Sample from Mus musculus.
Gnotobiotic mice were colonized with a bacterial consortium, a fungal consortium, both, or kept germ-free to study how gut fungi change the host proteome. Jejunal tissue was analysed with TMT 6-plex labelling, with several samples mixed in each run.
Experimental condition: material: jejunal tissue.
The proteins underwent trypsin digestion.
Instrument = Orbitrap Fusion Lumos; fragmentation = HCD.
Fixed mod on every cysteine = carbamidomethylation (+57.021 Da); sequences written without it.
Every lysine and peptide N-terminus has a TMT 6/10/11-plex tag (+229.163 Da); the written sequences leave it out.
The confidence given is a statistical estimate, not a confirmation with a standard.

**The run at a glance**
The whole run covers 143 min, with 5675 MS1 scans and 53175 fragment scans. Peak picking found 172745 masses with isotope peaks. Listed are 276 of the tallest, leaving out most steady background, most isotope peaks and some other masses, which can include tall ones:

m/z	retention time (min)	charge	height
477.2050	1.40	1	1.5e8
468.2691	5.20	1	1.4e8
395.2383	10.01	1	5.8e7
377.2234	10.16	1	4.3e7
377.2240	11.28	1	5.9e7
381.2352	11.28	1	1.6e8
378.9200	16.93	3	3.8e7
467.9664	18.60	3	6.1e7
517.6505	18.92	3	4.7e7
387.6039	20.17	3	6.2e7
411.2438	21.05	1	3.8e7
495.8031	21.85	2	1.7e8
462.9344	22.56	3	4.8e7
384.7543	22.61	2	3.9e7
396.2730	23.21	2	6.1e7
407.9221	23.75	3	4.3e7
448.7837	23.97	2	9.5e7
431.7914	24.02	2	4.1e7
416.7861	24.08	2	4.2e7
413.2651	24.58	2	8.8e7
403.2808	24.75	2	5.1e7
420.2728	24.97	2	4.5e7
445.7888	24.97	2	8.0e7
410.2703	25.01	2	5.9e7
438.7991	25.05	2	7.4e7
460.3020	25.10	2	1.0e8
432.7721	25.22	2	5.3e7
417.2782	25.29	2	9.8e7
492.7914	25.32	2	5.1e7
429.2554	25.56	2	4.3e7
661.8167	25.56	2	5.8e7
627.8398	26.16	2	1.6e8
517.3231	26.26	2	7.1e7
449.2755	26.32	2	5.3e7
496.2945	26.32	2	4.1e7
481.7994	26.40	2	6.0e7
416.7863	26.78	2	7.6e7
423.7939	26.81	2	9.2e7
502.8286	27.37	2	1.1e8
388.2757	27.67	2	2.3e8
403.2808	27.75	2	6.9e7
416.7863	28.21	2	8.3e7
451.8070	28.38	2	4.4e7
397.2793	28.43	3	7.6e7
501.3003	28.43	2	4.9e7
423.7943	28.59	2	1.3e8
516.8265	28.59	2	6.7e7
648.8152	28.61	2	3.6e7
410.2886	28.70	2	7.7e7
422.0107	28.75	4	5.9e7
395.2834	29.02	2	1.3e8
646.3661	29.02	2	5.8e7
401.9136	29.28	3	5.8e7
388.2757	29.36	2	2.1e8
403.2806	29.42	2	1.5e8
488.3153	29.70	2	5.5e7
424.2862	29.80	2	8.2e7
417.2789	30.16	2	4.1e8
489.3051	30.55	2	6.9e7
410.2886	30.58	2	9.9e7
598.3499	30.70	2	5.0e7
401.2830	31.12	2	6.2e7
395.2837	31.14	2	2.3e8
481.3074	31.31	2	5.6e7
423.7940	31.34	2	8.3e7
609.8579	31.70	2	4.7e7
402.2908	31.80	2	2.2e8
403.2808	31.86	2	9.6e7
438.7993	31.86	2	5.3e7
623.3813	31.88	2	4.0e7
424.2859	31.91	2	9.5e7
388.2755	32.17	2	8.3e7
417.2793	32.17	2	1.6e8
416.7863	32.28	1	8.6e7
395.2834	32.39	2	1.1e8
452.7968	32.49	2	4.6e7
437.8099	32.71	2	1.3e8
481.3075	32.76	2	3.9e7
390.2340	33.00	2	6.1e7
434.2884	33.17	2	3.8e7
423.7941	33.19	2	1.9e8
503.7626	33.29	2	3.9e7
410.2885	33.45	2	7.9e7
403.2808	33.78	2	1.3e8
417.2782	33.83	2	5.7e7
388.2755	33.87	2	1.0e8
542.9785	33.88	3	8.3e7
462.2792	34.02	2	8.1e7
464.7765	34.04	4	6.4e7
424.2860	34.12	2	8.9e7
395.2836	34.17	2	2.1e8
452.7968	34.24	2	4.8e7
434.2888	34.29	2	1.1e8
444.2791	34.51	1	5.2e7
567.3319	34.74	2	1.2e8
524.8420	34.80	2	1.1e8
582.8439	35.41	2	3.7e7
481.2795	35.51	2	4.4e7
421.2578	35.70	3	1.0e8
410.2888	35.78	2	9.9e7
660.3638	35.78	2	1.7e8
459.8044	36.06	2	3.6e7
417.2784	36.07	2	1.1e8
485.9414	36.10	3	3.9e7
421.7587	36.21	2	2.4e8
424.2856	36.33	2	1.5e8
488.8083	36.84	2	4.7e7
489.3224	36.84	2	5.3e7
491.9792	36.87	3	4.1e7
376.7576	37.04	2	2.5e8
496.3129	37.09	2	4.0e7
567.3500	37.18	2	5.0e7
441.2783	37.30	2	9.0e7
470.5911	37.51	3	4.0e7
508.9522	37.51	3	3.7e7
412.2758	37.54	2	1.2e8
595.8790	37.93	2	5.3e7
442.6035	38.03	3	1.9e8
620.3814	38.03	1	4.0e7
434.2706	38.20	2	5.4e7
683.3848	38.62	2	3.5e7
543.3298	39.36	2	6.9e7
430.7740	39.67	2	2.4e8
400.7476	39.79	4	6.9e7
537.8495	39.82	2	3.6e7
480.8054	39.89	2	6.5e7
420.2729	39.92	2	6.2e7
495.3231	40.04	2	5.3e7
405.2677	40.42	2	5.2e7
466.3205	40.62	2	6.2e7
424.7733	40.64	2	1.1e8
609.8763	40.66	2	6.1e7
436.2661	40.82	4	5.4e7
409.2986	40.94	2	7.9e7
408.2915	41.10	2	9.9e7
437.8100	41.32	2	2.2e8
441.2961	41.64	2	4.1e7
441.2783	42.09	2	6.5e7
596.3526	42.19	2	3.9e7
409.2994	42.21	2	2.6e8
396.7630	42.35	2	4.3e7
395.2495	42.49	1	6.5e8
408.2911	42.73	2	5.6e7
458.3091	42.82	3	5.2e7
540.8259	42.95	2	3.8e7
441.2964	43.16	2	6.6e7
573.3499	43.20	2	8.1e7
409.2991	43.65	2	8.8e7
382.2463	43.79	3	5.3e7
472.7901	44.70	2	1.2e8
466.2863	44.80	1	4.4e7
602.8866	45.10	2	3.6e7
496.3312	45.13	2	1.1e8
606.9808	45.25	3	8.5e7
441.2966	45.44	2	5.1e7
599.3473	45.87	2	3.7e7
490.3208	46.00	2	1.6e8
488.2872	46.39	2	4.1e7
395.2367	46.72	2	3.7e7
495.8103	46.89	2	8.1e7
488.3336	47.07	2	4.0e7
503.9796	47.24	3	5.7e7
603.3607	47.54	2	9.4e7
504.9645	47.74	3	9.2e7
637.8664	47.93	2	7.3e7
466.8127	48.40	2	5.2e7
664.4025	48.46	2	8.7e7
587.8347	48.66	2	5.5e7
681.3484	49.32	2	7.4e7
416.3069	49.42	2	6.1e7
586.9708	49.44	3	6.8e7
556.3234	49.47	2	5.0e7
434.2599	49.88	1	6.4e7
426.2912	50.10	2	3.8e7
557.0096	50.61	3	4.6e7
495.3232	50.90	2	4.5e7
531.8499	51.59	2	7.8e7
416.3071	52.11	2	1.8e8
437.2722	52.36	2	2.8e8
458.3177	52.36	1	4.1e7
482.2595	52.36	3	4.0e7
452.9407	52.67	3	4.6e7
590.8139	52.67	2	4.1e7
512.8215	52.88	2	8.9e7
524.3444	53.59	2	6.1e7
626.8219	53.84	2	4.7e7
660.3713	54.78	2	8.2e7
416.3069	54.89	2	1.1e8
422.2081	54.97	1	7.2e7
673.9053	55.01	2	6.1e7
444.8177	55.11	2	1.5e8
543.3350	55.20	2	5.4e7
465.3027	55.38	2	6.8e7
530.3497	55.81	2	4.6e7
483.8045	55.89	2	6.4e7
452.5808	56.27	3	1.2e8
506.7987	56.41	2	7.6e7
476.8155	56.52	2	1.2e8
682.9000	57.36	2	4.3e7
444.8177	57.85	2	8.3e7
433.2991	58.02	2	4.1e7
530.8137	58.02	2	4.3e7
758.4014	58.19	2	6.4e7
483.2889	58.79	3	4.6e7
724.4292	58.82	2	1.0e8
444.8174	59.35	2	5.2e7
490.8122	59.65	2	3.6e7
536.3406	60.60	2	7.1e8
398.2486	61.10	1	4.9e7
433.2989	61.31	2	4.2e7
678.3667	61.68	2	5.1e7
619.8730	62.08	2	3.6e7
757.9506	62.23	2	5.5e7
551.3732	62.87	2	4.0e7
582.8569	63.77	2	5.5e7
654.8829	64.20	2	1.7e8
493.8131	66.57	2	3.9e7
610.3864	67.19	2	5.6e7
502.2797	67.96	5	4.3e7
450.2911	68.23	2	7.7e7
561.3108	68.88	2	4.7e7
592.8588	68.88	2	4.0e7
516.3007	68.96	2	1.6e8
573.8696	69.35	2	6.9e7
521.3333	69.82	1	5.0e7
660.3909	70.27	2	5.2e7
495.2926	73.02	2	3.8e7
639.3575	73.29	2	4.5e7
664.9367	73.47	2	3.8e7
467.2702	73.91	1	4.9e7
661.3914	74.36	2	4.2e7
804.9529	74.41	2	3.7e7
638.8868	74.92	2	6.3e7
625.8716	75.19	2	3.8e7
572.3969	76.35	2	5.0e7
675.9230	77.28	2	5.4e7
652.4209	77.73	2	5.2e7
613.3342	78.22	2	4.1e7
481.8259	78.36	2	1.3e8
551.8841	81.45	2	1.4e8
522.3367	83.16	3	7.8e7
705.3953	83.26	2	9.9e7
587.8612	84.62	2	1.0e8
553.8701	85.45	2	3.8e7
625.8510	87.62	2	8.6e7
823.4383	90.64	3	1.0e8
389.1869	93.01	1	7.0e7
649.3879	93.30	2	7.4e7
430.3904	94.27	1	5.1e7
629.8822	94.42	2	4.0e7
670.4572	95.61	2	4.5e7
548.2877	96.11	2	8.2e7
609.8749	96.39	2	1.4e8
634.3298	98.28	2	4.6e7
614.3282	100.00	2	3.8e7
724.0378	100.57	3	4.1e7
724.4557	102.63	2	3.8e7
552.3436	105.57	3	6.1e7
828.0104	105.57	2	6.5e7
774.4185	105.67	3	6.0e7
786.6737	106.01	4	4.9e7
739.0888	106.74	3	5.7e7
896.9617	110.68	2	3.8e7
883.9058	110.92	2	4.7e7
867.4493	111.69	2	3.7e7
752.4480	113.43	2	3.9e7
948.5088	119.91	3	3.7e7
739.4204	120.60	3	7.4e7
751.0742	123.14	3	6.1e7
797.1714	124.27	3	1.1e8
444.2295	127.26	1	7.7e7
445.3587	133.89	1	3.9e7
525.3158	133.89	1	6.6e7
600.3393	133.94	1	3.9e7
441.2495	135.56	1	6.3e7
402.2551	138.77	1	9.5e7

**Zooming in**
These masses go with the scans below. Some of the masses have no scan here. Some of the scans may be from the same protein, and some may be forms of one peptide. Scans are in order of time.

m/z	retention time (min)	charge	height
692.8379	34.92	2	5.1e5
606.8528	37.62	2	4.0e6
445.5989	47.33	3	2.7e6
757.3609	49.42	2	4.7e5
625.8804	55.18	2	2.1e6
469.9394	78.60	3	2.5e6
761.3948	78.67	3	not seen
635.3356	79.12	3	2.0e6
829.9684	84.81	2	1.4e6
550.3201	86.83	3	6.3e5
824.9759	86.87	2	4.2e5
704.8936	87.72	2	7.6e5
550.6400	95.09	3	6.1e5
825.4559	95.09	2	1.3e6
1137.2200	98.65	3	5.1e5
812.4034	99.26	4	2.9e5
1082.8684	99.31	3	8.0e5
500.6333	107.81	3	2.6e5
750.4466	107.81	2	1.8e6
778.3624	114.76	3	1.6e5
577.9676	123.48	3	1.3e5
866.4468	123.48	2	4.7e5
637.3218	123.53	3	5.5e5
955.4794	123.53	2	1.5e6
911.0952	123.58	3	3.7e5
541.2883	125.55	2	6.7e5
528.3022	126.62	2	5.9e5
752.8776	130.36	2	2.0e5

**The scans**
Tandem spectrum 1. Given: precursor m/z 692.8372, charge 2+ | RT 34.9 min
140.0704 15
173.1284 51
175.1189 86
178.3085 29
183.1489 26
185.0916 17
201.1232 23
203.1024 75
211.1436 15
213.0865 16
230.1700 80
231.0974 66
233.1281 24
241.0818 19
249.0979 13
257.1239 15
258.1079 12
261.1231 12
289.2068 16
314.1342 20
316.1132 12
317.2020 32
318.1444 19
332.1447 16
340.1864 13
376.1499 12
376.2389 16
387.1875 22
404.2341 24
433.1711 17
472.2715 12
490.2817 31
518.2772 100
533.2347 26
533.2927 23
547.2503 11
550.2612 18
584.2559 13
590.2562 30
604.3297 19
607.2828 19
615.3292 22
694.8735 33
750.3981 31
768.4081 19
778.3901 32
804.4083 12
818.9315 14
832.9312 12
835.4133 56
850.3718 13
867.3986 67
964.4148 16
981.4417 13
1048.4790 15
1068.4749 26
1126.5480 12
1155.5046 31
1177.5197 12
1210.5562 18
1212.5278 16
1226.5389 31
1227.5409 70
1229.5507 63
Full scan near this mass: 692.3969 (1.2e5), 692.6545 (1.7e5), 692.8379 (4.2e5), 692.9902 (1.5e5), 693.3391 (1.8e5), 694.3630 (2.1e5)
Fragment assignments: y1 = 175.12 | y4 = 550.26 | y5 = 607.28 | y7 = 867.40 | y8 = 981.44 | y9 = 1068.47 | b1 = 317.20 | b2 = 404.23 | b3 = 518.28 | b4 = 615.33 | b5 = 778.39 | b6 = 835.41 | b9 = 1210.56 | y4-NH3 = 533.23 | y5-NH3 = 590.26 | y7-NH3 = 850.37 | y8-NH3 = 964.41 | a1 = 289.21 | a2 = 376.24 | a3 = 490.28 | a5 = 750.40 | internal PYG = 318.14 | internal PYD = 376.15 | internal GPYD = 433.17 | whole tag = 230.17
First choice: SSNPYGPYDR (confidence 99%)

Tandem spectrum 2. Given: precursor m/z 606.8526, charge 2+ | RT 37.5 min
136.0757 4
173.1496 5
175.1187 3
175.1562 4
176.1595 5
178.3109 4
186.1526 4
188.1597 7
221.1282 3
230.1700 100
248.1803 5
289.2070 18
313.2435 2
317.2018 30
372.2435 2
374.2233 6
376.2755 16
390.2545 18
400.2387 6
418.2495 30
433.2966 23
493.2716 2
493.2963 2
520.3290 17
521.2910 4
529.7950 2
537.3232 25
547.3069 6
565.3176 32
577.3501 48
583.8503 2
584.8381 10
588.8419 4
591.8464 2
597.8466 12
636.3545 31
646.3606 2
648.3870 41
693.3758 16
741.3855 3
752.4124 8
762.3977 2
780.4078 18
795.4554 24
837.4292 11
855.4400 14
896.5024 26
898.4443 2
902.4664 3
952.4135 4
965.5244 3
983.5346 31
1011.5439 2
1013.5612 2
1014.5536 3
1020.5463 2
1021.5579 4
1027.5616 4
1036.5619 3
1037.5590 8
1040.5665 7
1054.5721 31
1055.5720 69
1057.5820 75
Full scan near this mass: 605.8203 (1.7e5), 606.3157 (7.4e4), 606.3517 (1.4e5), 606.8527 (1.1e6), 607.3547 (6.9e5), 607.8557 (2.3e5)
Fragment assignments: y1 = 376.28 | y2 = 433.30 | y3 = 520.33 | y4 = 577.35 | y5 = 648.39 | y6 = 795.46 | y7 = 896.50 | b1 = 317.20 | b2 = 418.25 | b3 = 565.32 | b4 = 636.35 | b5 = 693.38 | b6 = 780.41 | b7 = 837.43 | b2-H2O = 400.24 | b3-H2O = 547.31 | b6-H2O = 762.40 | a1 = 289.21 | a2 = 390.25 | a3 = 537.32 | a6 = 752.41 | prec-H2O++ = 597.85 | whole tag = 230.17
First choice: STFAGSGK (confidence 99%)

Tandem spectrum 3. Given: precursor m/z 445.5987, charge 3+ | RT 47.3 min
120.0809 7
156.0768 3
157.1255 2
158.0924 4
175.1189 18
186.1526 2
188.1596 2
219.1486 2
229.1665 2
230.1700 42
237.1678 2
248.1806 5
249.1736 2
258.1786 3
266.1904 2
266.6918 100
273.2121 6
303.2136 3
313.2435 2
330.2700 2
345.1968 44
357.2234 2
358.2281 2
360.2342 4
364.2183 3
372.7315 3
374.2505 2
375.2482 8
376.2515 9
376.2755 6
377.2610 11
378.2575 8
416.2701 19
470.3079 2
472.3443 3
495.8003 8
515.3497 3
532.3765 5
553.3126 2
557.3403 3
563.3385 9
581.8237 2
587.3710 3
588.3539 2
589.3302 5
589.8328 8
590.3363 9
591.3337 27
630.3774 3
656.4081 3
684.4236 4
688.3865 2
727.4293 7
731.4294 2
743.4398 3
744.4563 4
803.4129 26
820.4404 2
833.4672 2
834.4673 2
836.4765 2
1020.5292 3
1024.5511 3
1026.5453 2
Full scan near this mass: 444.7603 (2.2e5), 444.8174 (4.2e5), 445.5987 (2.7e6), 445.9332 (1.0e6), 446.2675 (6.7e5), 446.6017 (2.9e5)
Fragment assignments: y1 = 175.12 | y2 = 532.38 | y2++ = 266.69 | y4 = 744.46 | y4++ = 372.73 | y6++ = 495.80 | b1 = 345.20 | b3 = 591.33 | b4 = 688.39 | b5 = 803.41 | y1-NH3 = 158.09 | y2-NH3 = 515.35 | y2-NH3++ = 258.18 | y3-NH3 = 630.38 | y4-NH3 = 727.43 | y4-NH3++ = 364.22 | a2 = 416.27 | a3 = 563.34 | immonium F = 120.08 | whole tag = 230.17
First choice: DVFPDKR (confidence 99%)

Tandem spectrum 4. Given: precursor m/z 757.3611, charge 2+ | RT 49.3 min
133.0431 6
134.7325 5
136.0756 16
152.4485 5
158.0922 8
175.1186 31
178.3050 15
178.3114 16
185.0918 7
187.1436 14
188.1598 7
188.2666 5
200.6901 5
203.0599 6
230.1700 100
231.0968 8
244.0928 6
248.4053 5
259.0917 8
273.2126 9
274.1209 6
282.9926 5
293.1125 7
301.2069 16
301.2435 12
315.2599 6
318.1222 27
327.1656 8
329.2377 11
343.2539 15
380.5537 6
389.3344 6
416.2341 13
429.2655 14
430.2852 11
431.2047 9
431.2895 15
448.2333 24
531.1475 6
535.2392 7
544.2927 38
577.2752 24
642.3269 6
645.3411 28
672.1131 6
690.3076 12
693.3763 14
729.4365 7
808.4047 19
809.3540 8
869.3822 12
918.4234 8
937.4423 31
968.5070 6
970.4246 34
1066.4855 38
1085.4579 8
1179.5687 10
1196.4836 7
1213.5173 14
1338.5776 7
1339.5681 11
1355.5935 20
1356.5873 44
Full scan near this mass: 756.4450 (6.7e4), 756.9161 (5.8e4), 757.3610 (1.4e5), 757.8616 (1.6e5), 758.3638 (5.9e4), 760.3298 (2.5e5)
Fragment assignments: y1 = 175.12 | y3 = 448.23 | y4 = 577.28 | y6 = 869.38 | y7 = 970.42 | y8 = 1085.46 | y9 = 1213.52 | b1 = 301.21 | b2 = 429.27 | b3 = 544.29 | b4 = 645.34 | b5 = 808.40 | b6 = 937.44 | b7 = 1066.49 | b8 = 1179.57 | y1-NH3 = 158.09 | y2-NH3 = 318.12 | y3-NH3 = 431.20 | y9-NH3 = 1196.48 | a1 = 273.21 | internal EE-CO = 231.10 | internal QD = 244.09 | internal EE = 259.09 | internal LC = 274.12 | internal YE = 293.11 | internal YEEL = 535.24 | immonium C(cam) = 133.04 | immonium Y = 136.08 | whole tag = 230.17
First choice: AQDTYEELCR (confidence 99%)

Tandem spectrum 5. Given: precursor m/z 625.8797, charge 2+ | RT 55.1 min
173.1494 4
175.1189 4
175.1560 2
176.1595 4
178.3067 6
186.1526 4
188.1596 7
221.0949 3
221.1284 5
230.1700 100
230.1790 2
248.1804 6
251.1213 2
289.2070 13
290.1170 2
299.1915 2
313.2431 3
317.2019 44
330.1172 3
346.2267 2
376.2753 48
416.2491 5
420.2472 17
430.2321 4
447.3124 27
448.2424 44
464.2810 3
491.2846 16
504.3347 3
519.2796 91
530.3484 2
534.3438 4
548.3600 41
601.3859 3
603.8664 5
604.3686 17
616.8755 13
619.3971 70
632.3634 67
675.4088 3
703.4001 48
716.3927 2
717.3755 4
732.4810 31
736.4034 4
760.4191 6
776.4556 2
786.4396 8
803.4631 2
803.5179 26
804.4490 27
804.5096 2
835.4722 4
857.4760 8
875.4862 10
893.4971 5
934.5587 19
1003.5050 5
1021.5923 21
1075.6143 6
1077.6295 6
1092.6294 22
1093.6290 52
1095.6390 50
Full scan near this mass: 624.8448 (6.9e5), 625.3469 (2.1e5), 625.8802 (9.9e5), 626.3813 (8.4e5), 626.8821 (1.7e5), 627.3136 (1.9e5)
Fragment assignments: y1 = 376.28 | y2 = 447.31 | y3 = 548.36 | y4 = 619.40 | y5 = 732.48 | y6 = 803.52 | y7 = 934.56 | b1 = 317.20 | b2 = 448.24 | b3 = 519.28 | b4 = 632.36 | b5 = 703.40 | b6 = 804.45 | b7 = 875.49 | y3-H2O = 530.35 | y4-H2O = 601.39 | b2-H2O = 430.23 | b6-H2O = 786.44 | b7-H2O = 857.48 | a1 = 289.21 | a2 = 420.25 | a3 = 491.28 | a4 = 604.37 | a5 = 675.41 | a6 = 776.46 | prec-H2O++ = 616.88 | whole tag = 230.17
First choice: SMAIATAK (confidence 99%)

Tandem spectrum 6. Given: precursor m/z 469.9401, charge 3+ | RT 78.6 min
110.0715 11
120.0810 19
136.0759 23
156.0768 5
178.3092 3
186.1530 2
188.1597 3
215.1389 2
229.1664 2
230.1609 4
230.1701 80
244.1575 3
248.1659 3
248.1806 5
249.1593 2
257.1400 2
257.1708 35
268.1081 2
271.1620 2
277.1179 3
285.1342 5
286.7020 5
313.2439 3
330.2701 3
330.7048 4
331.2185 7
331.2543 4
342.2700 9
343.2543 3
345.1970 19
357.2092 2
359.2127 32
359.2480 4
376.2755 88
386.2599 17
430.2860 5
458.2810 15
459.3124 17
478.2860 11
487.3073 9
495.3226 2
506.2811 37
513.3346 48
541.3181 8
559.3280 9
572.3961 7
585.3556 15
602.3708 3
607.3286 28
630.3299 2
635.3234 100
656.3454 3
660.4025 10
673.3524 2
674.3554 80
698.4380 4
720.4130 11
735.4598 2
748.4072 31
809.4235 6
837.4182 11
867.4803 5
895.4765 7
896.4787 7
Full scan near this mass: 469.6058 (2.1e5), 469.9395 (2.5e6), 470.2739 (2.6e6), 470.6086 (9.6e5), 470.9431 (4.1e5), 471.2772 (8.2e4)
Fragment assignments: y1 = 376.28 | y2 = 513.33 | y2++ = 257.17 | y3 = 660.40 | y3++ = 330.70 | b1 = 359.21 | b2 = 506.28 | b3 = 635.32 | b4 = 748.41 | b5 = 895.48 | y1-NH3 = 359.25 | y2-H2O = 495.32 | a1 = 331.22 | a2 = 478.29 | a3 = 607.33 | a4 = 720.41 | a5 = 867.48 | internal FH-CO = 257.14 | internal FE = 277.12 | internal FH = 285.13 | immonium H = 110.07 | immonium F = 120.08 | whole tag = 230.17 | b5 M+1 = 896.48
First choice: EFELFHK (confidence 99%)

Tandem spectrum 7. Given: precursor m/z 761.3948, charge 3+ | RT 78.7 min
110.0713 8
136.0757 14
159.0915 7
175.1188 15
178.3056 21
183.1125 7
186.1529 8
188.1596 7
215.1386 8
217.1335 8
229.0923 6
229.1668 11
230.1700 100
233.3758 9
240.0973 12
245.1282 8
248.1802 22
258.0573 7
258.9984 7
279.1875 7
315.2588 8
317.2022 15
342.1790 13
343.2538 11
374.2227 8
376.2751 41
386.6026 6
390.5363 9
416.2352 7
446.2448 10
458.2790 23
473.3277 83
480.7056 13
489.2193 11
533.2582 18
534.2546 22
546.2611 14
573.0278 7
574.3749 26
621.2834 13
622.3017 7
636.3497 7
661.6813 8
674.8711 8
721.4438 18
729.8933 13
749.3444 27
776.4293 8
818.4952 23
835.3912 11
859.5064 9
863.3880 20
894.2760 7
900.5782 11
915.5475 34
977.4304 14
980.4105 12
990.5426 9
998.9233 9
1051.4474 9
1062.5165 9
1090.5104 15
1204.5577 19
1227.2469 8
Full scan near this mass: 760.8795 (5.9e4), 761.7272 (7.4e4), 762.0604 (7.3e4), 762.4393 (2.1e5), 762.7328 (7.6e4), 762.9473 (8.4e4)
Fragment assignments: y1 = 376.28 | y2 = 473.33 | y3 = 574.37 | y4 = 721.44 | y5 = 818.50 | y6 = 915.55 | y6++ = 458.28 | b1 = 317.20 | b2 = 374.22 | b3 = 534.25 | b4 = 621.28 | b5 = 749.34 | b6 = 863.39 | b7 = 977.43 | b8 = 1090.51 | b9 = 1204.56 | a6 = 835.39 | a8 = 1062.52 | internal PF-CO = 217.13 | internal NN = 229.09 | internal PF = 245.13 | internal NNL = 342.18 | immonium Y = 136.08 | whole tag = 230.17
First choice: SGCSQNNLNYPPFTPK (confidence 99%)

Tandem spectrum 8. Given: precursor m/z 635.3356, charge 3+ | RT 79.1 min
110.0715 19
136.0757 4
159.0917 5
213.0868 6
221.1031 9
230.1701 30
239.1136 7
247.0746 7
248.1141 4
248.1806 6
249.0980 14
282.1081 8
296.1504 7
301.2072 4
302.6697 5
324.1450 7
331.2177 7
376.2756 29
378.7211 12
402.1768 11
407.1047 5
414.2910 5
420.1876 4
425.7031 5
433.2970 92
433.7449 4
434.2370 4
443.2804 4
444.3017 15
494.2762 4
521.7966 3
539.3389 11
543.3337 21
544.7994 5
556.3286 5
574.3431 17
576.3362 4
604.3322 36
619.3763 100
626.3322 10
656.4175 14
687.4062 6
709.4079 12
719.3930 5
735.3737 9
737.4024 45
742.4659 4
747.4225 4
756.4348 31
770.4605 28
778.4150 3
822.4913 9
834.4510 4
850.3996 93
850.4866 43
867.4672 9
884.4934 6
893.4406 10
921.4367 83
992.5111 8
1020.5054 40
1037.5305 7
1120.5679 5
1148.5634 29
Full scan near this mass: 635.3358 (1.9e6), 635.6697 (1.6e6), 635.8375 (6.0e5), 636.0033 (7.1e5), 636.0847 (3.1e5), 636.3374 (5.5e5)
Fragment assignments: y1 = 376.28 | y2 = 433.30 | y3 = 619.38 | y4 = 756.43 | y4++ = 378.72 | y5 = 884.49 | b1 = 331.22 | b2 = 444.30 | b3 = 604.33 | b4 = 735.37 | b5 = 850.40 | b6 = 921.44 | b7 = 1020.51 | b8 = 1148.56 | y5-NH3 = 867.47 | y5-NH3++ = 434.24 | a3 = 576.34 | a6 = 893.44 | a7 = 992.51 | a8 = 1120.57 | internal MD = 247.07 | internal HW-CO = 296.15 | internal HW = 324.15 | internal CMD = 407.10 | immonium H = 110.07 | immonium W = 159.09 | whole tag = 230.17
First choice: TLCMDAVQHWGK (confidence 99%)

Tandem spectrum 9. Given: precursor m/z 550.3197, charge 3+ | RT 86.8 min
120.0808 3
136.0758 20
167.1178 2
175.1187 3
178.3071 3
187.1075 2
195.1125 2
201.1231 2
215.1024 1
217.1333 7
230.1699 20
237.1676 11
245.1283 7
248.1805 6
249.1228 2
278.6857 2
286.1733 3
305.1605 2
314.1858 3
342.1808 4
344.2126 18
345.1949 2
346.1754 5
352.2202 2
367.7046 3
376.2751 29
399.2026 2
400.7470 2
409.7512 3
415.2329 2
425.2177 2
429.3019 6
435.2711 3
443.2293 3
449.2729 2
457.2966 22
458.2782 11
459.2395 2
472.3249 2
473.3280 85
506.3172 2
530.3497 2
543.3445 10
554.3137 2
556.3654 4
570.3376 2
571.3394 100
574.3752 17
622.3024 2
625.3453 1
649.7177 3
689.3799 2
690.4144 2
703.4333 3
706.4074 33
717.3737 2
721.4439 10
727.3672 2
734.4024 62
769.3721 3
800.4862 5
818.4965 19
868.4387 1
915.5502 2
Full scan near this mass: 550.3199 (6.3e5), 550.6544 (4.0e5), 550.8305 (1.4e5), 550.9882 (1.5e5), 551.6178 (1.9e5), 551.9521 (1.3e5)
Against scan 7, the neutral mass is about 633.23 Da lighter. Recurring here: that scan's y1, y2, y3, y4, y5, y6 and y6++. Shifted by that mass: that scan's b7 to 344.21 (b1 here), b8 to 457.30 (b2 here), b9 to 571.34 (b3 here).
Fragment assignments: y1 = 376.28 | y2 = 473.33 | y2++ = 237.17 | y3 = 574.38 | y4 = 721.44 | y5 = 818.50 | y5++ = 409.75 | y6 = 915.55 | y6++ = 458.28 | b1 = 344.21 | b2 = 457.30 | b3 = 571.34 | b4 = 734.40 | y3-H2O = 556.37 | y3-H2O++ = 278.69 | y4-H2O = 703.43 | y4-H2O++ = 352.22 | y5-H2O = 800.49 | y5-H2O++ = 400.75 | y6-H2O++ = 449.27 | b3-NH3 = 554.31 | b4-NH3 = 717.37 | a2 = 429.30 | a3 = 543.34 | a4 = 706.41 | internal PP-CO = 167.12 | internal PP = 195.11 | internal PF-CO = 217.13 | internal PF = 245.13 | internal FT = 249.12 | internal PPF = 342.18 | internal PFT = 346.18 | internal PPFT = 443.23 | immonium F = 120.08 | immonium Y = 136.08 | whole tag = 230.17
First choice: NLNYPPFTPK (confidence 99%)

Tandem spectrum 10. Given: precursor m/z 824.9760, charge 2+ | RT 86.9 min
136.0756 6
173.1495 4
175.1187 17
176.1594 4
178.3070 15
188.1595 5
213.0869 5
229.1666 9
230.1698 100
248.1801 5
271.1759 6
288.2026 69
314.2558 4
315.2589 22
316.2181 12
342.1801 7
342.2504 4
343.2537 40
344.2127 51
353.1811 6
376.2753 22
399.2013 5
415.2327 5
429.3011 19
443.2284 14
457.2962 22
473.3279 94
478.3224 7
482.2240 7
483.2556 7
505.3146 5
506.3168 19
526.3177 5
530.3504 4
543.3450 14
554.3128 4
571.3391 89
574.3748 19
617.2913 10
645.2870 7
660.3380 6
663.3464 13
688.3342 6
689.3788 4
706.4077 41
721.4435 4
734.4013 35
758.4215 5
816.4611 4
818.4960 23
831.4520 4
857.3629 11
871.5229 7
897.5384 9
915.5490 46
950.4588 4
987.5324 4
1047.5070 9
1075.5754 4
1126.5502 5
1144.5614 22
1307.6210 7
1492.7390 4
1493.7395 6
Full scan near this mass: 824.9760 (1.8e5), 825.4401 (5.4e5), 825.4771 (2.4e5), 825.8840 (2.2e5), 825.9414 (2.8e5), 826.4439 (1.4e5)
The same neutral mass as scan 9, at another charge and at about the same time. Recurring here: scan 9's b3, b4, y1, y2, y3, y4, y5 and y6.
Fragment assignments: y1 = 376.28 | y2 = 473.33 | y3 = 574.37 | y4 = 721.44 | y5 = 818.50 | y6 = 915.55 | b1 = 344.21 | b2 = 457.30 | b3 = 571.34 | b4 = 734.40 | b5 = 831.45 | b7 = 1075.58 | y6-H2O = 897.54 | b3-NH3 = 554.31 | a1 = 316.22 | a2 = 429.30 | a3 = 543.35 | a4 = 706.41 | prec-NH3++ = 816.46 | internal PPF = 342.18 | internal PPFT = 443.23 | immonium Y = 136.08 | whole tag = 230.17
First choice: NLNYPPFTPK (confidence 99%)

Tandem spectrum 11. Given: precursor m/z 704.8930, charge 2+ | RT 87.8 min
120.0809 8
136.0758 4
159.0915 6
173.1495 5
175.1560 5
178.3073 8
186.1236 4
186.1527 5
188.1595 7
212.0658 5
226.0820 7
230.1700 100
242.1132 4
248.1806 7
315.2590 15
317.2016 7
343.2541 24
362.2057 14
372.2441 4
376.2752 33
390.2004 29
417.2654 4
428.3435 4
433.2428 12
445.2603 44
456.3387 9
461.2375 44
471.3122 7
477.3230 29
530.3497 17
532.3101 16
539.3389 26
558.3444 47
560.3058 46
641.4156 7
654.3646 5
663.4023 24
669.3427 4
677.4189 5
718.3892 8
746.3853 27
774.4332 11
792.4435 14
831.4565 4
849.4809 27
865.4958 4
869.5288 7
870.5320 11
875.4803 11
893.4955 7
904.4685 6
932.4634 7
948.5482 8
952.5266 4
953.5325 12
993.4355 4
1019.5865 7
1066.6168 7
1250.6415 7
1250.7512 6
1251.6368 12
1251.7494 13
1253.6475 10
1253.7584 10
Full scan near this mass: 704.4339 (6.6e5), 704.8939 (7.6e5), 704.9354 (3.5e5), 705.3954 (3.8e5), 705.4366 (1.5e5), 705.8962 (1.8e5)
Fragment assignments: y1 = 376.28 | y2 = 477.32 | y3 = 663.40 | y4 = 849.48 | y5 = 948.55 | y6 = 1019.59 | b1 = 390.20 | b2 = 461.24 | b3 = 560.31 | b4 = 746.39 | b5 = 932.46 | a1 = 362.21 | a2 = 433.24 | a3 = 532.31 | a4 = 718.39 | a5 = 904.47 | immonium W = 159.09 | whole tag = 230.17
First choice: CAVWWTK (confidence 99%)

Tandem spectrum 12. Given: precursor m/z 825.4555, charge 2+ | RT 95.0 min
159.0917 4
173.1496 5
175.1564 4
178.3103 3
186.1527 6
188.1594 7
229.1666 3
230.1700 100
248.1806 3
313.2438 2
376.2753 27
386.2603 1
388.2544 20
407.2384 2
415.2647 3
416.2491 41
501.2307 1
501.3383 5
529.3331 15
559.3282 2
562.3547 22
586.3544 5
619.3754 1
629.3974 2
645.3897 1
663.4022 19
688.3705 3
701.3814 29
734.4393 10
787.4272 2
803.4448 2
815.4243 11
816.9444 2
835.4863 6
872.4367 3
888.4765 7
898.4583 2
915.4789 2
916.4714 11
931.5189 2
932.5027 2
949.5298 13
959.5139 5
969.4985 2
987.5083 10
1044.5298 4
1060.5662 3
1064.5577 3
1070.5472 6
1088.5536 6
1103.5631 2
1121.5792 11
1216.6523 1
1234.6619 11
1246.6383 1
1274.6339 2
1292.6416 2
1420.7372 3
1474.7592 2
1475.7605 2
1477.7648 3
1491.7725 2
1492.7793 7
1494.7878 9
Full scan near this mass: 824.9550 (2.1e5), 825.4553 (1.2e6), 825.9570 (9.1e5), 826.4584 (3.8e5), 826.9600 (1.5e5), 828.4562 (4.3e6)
Fragment assignments: y1 = 376.28 | y2 = 562.35 | y3 = 663.40 | y4 = 734.44 | y5 = 835.49 | y6 = 949.53 | y7 = 1064.56 | y8 = 1121.58 | y9 = 1234.66 | b1 = 416.25 | b2 = 529.33 | b3 = 586.35 | b4 = 701.38 | b5 = 815.42 | b6 = 916.47 | b7 = 987.51 | b8 = 1088.55 | b9 = 1274.63 | y3-H2O = 645.39 | y6-H2O = 931.52 | y6-NH3 = 932.50 | y8-H2O = 1103.56 | y9-H2O = 1216.65 | b6-H2O = 898.46 | b7-H2O = 969.50 | b8-H2O = 1070.55 | a1 = 388.25 | a2 = 501.34 | a5 = 787.43 | a6 = 888.48 | a7 = 959.51 | a8 = 1060.57 | a9 = 1246.64 | prec-NH3++ = 816.94 | immonium W = 159.09 | whole tag = 230.17
First choice: WLGDNTATWK (confidence 99%)

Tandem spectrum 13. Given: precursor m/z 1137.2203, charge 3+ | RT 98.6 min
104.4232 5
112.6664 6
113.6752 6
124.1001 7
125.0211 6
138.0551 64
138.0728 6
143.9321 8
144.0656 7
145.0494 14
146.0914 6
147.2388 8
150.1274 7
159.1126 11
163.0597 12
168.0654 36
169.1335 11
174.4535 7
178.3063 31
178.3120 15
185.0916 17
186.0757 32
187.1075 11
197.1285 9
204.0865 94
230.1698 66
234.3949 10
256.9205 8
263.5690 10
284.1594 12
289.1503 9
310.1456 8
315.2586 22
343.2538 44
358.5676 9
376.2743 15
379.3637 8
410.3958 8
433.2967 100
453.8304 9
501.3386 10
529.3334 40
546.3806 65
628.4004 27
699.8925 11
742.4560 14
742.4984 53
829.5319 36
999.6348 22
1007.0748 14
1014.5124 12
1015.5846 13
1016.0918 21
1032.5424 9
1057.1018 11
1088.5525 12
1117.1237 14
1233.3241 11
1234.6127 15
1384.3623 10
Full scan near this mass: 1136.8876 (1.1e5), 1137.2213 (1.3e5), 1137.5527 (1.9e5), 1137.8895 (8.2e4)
Fragment assignments: y1 = 376.27 | y2 = 433.30 | y3 = 546.38 | y5 = 742.50 | y6 = 829.53 | y8 = 999.63 | b1 = 343.25 | b2 = 529.33 | b3 = 628.40 | b8 = 1088.55 | b7-NH3 = 1014.51 | a1 = 315.26 | a2 = 501.34 | oxonium HexNAc fragment = 138.06 | oxonium HexNAc fragment = 144.07 | oxonium HexNAc-2H2O = 168.07 | oxonium HexNAc-H2O = 186.08 | oxonium HexNAc = 204.09 | Y0++ = 1015.58 | Y1++ = 1117.12 | internal PV-CO = 169.13 | internal SP = 185.09 | internal PV = 197.13 | internal SPV = 284.16 | whole tag = 230.17 | Y0++ M+1 = 1016.09
First choice: IWVN[+1378.4757]SSDGISPVIGK with an M+1 precursor (confidence 90%)

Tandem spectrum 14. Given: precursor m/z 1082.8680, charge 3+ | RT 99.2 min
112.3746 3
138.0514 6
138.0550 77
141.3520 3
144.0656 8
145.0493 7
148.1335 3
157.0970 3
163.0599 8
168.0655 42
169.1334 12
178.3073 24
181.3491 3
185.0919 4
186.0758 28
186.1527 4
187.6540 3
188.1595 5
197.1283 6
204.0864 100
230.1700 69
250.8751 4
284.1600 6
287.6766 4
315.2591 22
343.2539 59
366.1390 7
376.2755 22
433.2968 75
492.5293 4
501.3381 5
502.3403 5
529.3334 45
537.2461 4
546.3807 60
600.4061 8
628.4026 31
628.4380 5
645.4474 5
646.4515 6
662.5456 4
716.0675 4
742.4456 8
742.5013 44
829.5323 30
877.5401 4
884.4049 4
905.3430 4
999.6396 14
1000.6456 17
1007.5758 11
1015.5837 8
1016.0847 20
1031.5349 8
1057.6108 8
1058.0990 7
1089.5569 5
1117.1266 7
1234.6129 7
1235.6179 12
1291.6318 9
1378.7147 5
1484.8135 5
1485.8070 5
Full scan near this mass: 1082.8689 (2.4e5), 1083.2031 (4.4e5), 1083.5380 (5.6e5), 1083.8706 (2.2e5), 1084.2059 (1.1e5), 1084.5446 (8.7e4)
Fragment assignments: y1 = 376.28 | y2 = 433.30 | y3 = 546.38 | y4 = 645.45 | y5 = 742.50 | y6 = 829.53 | y8 = 999.64 | b1 = 343.25 | b2 = 529.33 | b3 = 628.40 | b4 = 742.45 | b7 = 1031.53 | a1 = 315.26 | a2 = 501.34 | a3 = 600.41 | oxonium HexNAc fragment = 138.06 | oxonium HexNAc fragment = 144.07 | oxonium HexNAc-2H2O = 168.07 | oxonium HexNAc-H2O = 186.08 | oxonium HexNAc = 204.09 | oxonium HexHexNAc = 366.14 | Y0++ = 1015.58 | Y1++ = 1117.13 | internal SP-CO = 157.10 | internal PV-CO = 169.13 | internal SP = 185.09 | internal PV = 197.13 | internal SPV = 284.16 | whole tag = 230.17 | y8 M+1 = 1000.65
First choice: IWVN[+1216.4229]SSDGISPVIGK (confidence 90%)

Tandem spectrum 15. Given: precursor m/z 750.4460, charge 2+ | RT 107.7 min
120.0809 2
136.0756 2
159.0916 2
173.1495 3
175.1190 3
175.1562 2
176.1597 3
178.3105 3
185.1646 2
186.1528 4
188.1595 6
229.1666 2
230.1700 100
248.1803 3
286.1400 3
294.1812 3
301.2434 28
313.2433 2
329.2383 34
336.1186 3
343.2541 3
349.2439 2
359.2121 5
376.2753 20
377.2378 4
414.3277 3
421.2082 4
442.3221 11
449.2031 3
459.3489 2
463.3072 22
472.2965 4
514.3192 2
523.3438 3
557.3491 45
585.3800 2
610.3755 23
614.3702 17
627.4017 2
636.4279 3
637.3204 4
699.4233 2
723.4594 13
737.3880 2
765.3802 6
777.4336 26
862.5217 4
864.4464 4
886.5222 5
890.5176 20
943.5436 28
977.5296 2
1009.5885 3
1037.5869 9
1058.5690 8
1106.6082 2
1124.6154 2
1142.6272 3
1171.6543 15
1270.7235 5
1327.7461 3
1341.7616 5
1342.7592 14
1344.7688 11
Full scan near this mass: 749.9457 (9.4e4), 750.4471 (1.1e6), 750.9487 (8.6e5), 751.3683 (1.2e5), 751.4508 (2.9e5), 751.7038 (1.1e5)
Fragment assignments: y1 = 376.28 | y2 = 463.31 | y3 = 610.38 | y4 = 723.46 | y5 = 886.52 | y6 = 943.54 | y7 = 1058.57 | y8 = 1171.65 | b1 = 329.24 | b2 = 442.32 | b3 = 557.35 | b4 = 614.37 | b5 = 777.43 | b6 = 890.52 | b7 = 1037.59 | b8 = 1124.62 | b8-H2O = 1106.61 | a1 = 301.24 | a2 = 414.33 | a6 = 862.52 | a7 = 1009.59 | internal LDG = 286.14 | internal DGY = 336.12 | internal LDGY = 449.20 | immonium F = 120.08 | immonium Y = 136.08 | whole tag = 230.17
First choice: VLDGYLFSK (confidence 99%)

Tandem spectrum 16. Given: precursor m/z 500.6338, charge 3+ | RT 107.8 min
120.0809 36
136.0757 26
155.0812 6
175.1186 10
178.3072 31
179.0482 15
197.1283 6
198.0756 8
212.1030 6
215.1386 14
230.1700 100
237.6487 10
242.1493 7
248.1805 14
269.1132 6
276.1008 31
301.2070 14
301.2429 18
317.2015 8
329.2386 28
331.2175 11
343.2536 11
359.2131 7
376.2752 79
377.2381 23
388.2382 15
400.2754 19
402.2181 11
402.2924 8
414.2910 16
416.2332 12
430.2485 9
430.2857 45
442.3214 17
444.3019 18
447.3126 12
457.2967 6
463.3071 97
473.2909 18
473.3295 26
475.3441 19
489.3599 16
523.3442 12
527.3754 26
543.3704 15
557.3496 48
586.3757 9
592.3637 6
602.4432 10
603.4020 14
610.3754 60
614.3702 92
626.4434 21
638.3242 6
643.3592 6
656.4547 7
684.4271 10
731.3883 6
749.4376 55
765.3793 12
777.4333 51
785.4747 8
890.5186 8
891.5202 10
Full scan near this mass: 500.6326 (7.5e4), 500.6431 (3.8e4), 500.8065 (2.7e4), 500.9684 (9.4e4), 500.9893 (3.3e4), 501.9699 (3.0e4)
The same neutral mass as scan 15, in a different charge state and at about the same time. Shared peaks include scan 15's b2, b3, b4, b5, b6, y1, y2 and y3.
Fragment assignments: y1 = 376.28 | y2 = 463.31 | y3 = 610.38 | b1 = 329.24 | b2 = 442.32 | b3 = 557.35 | b4 = 614.37 | b5 = 777.43 | b6 = 890.52 | y3-H2O = 592.36 | a1 = 301.24 | a4 = 586.38 | a5 = 749.44 | immonium F = 120.08 | immonium Y = 136.08 | whole tag = 230.17
First choice: VLDGYLFSK (confidence 99%)

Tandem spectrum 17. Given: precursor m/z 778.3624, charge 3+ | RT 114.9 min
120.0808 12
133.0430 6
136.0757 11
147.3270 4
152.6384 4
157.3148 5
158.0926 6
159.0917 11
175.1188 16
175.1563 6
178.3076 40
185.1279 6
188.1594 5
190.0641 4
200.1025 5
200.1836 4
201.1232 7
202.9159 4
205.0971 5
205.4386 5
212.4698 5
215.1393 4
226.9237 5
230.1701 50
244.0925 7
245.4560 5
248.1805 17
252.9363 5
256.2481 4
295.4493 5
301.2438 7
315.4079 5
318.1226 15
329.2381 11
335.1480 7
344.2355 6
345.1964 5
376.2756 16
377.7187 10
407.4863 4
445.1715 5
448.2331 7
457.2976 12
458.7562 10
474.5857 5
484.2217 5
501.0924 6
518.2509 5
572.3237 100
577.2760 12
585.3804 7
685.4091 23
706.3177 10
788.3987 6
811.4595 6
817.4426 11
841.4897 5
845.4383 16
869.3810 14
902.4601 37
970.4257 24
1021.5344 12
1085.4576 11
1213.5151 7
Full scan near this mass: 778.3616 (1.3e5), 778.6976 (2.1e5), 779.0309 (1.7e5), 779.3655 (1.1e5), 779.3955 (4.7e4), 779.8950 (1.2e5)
Against scan 4, the neutral mass is about 819.36 Da heavier. Recurring here: scan 4's y1, y3, y4, y6, y7, y8 and y9.
Fragment assignments: y1 = 175.12 | y2 = 335.15 | y3 = 448.23 | y4 = 577.28 | y5 = 706.32 | y6 = 869.38 | y7 = 970.43 | y8 = 1085.46 | y9 = 1213.52 | b1 = 329.24 | b3 = 457.30 | b4 = 572.32 | b5 = 685.41 | b6 = 845.44 | b7 = 902.46 | y1-NH3 = 158.09 | y2-NH3 = 318.12 | a1 = 301.24 | a6 = 817.44 | internal AQ = 200.10 | internal GF = 205.10 | internal QD = 244.09 | immonium F = 120.08 | immonium C(cam) = 133.04 | immonium Y = 136.08 | whole tag = 230.17
First choice: VGADICGFAQDTYEELCR (confidence 99%)

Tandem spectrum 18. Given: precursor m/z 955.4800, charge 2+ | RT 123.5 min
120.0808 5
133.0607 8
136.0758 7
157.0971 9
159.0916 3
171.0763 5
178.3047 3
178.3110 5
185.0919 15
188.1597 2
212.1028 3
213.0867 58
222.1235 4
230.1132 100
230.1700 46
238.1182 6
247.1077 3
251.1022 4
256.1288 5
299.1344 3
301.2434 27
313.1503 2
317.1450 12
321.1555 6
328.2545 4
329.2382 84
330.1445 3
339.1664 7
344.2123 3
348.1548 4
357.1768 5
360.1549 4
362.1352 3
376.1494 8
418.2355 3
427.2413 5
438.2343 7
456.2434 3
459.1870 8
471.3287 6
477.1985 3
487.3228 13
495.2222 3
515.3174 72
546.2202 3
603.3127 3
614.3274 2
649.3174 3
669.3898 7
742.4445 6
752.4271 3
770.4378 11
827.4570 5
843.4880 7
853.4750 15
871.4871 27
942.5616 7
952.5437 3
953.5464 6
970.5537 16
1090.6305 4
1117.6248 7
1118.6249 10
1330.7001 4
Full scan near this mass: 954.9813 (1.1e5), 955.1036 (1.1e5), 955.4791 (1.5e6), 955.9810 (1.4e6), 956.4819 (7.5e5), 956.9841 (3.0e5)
Fragment assignments: y1 = 133.06 | y2 = 230.11 | y3 = 317.15 | b1 = 329.24 | b2 = 515.32 | b4 = 669.39 | b5 = 770.44 | b6 = 871.49 | b7 = 970.55 | b8 = 1117.62 | y2-H2O = 212.10 | y2-NH3 = 213.09 | y3-H2O = 299.13 | b5-H2O = 752.43 | b6-H2O = 853.48 | b7-H2O = 952.54 | a1 = 301.24 | a2 = 487.32 | a5 = 742.44 | a6 = 843.49 | a7 = 942.56 | internal SP-CO = 157.10 | internal SP = 185.09 | internal PGT-H2O = 238.12 | internal PGT = 256.13 | internal PGTT = 357.18 | internal FPD = 360.15 | internal PDY = 376.15 | internal PGTTV = 456.24 | internal PDYT = 477.20 | internal PGTTVF = 603.31 | immonium F = 120.08 | immonium Y = 136.08 | immonium W = 159.09 | whole tag = 230.17
First choice: VWPGTTVFPDYTSPN (confidence 99%)

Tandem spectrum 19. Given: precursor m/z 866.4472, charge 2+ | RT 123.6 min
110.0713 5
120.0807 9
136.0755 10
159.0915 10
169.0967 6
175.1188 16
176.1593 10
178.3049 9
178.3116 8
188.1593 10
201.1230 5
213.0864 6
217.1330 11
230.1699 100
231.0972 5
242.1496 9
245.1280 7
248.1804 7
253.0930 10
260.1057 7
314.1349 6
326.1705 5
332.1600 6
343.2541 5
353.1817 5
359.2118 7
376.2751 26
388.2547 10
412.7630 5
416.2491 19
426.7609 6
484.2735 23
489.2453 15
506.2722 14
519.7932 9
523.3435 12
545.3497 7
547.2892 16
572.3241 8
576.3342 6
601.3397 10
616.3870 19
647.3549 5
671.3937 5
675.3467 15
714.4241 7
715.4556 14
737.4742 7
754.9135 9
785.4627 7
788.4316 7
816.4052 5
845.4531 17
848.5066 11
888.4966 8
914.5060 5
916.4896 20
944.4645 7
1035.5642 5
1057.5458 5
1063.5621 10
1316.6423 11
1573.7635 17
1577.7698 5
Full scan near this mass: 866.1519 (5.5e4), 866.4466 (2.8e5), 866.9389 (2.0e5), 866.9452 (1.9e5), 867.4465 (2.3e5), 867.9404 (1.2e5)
Fragment assignments: y1 = 175.12 | y4 = 506.27 | y6 = 816.41 | y8 = 944.46 | y9 = 1057.55 | y11 = 1316.64 | b1 = 416.25 | b2 = 547.29 | b3 = 675.35 | b4 = 788.43 | b5 = 845.45 | b6 = 916.49 | b7 = 1063.56 | y4-NH3 = 489.25 | a1 = 388.25 | a3 = 647.35 | a6 = 888.50 | a7 = 1035.56 | internal LGA = 242.15 | internal PFS = 332.16 | immonium F = 120.08 | immonium Y = 136.08 | immonium W = 159.09 | whole tag = 230.17
First choice: WMQLGAFYPFSR (confidence 99%)

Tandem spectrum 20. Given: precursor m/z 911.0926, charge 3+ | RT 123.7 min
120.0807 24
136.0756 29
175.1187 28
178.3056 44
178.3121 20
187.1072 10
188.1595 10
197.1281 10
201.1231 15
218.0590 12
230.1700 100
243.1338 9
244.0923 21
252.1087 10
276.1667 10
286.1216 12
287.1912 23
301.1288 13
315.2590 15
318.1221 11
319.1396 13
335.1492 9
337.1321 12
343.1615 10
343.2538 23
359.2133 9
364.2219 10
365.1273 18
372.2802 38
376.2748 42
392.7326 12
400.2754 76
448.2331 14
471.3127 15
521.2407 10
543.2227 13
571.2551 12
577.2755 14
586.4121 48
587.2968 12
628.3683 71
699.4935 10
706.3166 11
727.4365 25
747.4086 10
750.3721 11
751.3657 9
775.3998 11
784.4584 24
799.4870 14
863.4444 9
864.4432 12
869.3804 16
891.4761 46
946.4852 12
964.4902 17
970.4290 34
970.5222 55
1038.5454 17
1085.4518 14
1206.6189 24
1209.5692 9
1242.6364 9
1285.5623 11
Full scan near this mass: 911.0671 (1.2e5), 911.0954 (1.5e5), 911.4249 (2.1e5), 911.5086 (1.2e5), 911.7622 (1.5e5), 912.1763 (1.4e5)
Compared with scan 17, this peptide measures about 398.19 Da heavier. Recurring here: scan 17's y1, y2, y3, y4, y5, y6, y7 and y8. Shifted by that mass: that scan's b1 to 727.44 (b5 here), b4 to 970.52 (b8 here).
Fragment assignments: y1 = 175.12 | y2 = 335.15 | y3 = 448.23 | y4 = 577.28 | y5 = 706.32 | y6 = 869.38 | y7 = 970.43 | y8 = 1085.45 | b1 = 287.19 | b2 = 400.28 | b4 = 628.37 | b5 = 727.44 | b6 = 784.46 | b8 = 970.52 | y2-NH3 = 318.12 | a2 = 372.28 | internal CG = 218.06 | internal EL = 243.13 | internal QD = 244.09 | internal VGAD = 343.16 | internal CGF = 365.13 | internal PMVGAD = 571.26 | immonium F = 120.08 | immonium Y = 136.08 | whole tag = 230.17
First choice: GIPMVGADICGFAQDTYEELCR (confidence 99%)

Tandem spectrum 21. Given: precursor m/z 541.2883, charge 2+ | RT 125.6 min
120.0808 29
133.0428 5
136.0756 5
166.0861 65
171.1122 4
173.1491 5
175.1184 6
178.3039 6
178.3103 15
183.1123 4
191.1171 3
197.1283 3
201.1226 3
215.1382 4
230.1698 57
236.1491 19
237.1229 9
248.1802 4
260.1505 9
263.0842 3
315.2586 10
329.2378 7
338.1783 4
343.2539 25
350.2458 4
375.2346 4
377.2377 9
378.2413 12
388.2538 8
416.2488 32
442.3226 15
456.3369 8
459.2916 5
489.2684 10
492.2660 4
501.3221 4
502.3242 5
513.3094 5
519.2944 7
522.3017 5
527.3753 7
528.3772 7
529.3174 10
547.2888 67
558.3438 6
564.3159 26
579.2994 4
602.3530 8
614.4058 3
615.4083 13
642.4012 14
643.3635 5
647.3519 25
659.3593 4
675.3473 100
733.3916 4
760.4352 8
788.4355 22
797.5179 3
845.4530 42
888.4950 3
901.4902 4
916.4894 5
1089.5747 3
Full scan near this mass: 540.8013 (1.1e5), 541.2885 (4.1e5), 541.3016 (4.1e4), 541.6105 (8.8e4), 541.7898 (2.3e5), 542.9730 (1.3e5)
Compared with scan 19, this peptide measures about 650.32 Da lighter. The peaks in common include that scan's b1, b2, b3, b4, b5 and b6. Shifted by that mass: that scan's y6 to 166.09 (y1 here).
Fragment assignments: y1 = 166.09 | y2 = 237.12 | b1 = 416.25 | b2 = 547.29 | b3 = 675.35 | b4 = 788.44 | b5 = 845.45 | b6 = 916.49 | a1 = 388.25 | a2 = 519.29 | a3 = 647.35 | a4 = 760.44 | a6 = 888.50 | internal LG = 171.11 | immonium F = 120.08 | whole tag = 230.17
First choice: WMQLGAF (confidence 98%)

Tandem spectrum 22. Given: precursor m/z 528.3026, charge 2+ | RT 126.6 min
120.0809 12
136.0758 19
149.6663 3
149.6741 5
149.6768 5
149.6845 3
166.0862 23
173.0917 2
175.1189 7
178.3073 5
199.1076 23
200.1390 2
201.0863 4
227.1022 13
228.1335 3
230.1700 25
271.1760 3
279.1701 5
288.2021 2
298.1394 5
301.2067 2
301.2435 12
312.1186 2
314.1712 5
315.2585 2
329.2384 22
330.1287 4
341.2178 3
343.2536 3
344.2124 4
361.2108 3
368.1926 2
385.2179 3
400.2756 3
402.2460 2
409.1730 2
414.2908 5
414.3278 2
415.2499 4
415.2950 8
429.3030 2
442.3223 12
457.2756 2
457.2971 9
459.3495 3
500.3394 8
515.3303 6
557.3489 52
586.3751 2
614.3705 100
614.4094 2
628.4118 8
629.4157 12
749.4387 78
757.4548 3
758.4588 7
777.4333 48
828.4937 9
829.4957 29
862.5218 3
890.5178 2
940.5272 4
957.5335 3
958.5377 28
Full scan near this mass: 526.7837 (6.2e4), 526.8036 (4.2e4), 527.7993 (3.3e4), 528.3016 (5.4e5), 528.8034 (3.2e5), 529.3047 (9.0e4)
Relative to scan 15, this peptide measures about 444.29 Da lighter. Shared peaks include that scan's b1, b2, b3, b4, b5 and b6. Moved by the same mass: scan 15's y3 to 166.09 (y1 here), y4 to 279.17 (y2 here).
Fragment assignments: y1 = 166.09 | y2 = 279.17 | b1 = 329.24 | b2 = 442.32 | b3 = 557.35 | b4 = 614.37 | b5 = 777.43 | b6 = 890.52 | a1 = 301.24 | a2 = 414.33 | a4 = 586.38 | a5 = 749.44 | a6 = 862.52 | immonium F = 120.08 | immonium Y = 136.08 | whole tag = 230.17
First choice: VLDGYLF (confidence 98%)

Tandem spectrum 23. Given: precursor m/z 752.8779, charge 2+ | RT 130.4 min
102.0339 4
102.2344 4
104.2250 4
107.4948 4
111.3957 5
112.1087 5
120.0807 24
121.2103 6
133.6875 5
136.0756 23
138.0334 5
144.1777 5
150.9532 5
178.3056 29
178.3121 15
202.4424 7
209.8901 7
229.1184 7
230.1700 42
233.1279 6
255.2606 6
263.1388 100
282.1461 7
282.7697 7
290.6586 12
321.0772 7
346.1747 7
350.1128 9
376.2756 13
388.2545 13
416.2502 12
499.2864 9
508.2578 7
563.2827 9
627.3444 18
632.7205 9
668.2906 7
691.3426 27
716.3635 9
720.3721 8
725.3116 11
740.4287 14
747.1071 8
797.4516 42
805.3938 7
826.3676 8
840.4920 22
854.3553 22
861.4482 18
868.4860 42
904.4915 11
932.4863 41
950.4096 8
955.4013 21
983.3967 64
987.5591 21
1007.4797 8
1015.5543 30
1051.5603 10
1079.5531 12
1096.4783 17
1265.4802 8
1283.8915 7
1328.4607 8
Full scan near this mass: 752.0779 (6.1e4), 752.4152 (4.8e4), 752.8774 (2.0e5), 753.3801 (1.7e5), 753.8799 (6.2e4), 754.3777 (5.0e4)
Fragment assignments: y2 = 263.14 | b1 = 416.25 | b2 = 563.28 | b3 = 691.34 | b5 = 861.45 | b6 = 932.49 | b7 = 1079.55 | b2-CH4SO = 499.29 | b3-CH4SO = 627.34 | b4-CH4SO = 740.43 | b5-CH4SO = 797.45 | b6-CH4SO = 868.49 | b7-CH4SO = 1015.55 | a1 = 388.25 | a6 = 904.49 | a7 = 1051.56 | immonium F = 120.08 | immonium Y = 136.08 | whole tag = 230.17
First choice: WM[+15.9949]QLGAFYPF (confidence 99%)

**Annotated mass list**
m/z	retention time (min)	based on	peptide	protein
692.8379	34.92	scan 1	SSNPYGPYDR	Mgam
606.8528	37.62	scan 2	STFAGSGK	Mgam
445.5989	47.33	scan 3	DVFPDKR	Mgam
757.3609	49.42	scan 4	AQDTYEELCR	Mgam
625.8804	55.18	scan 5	SMAIATAK	Mgam
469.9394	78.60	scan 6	EFELFHK	Mgam
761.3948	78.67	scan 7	SGCSQNNLNYPPFTPK	Mgam
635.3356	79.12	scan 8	TLCMDAVQHWGK	Mgam
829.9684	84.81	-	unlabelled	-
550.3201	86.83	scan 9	NLNYPPFTPK	Mgam
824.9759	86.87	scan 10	NLNYPPFTPK	Mgam
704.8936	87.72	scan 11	CAVWWTK	Mgam
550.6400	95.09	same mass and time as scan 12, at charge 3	WLGDNTATWK	Mgam
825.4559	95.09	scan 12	WLGDNTATWK	Mgam
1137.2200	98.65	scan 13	IWVN[+1378.4757]SSDGISPVIGK with an M+1 precursor	Mgam
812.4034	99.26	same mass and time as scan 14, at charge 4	IWVN[+1216.4229]SSDGISPVIGK	Mgam
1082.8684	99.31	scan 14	IWVN[+1216.4229]SSDGISPVIGK	Mgam
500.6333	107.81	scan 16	VLDGYLFSK	Mgam
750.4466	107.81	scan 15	VLDGYLFSK	Mgam
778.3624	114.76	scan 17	VGADICGFAQDTYEELCR	Mgam
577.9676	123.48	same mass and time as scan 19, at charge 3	WMQLGAFYPFSR	Mgam
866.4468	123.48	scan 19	WMQLGAFYPFSR	Mgam
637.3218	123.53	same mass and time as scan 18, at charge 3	VWPGTTVFPDYTSPN	Mgam
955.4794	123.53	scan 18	VWPGTTVFPDYTSPN	Mgam
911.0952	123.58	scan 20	GIPMVGADICGFAQDTYEELCR	Mgam
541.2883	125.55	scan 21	WMQLGAF	Mgam
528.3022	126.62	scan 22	VLDGYLF	Mgam
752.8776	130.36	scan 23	WM[+15.9949]QLGAFYPF	Mgam

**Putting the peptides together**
- Scans 1, 2, 3, 4, 5, 6, 7, 8, 9, 10, 11, 12, 13, 14, 15, 16, 17, 18, 19, 20, 21, 22 and 23: 20 peptides of Sucrase-isomaltase, intestinal (Mgam, A0A571BF69). These scans cover residues 435-444, 450-493, 516-552, 563-570, 574-580, 587-594, 599-608, 624-645 and 647-658 of its 3616 residues.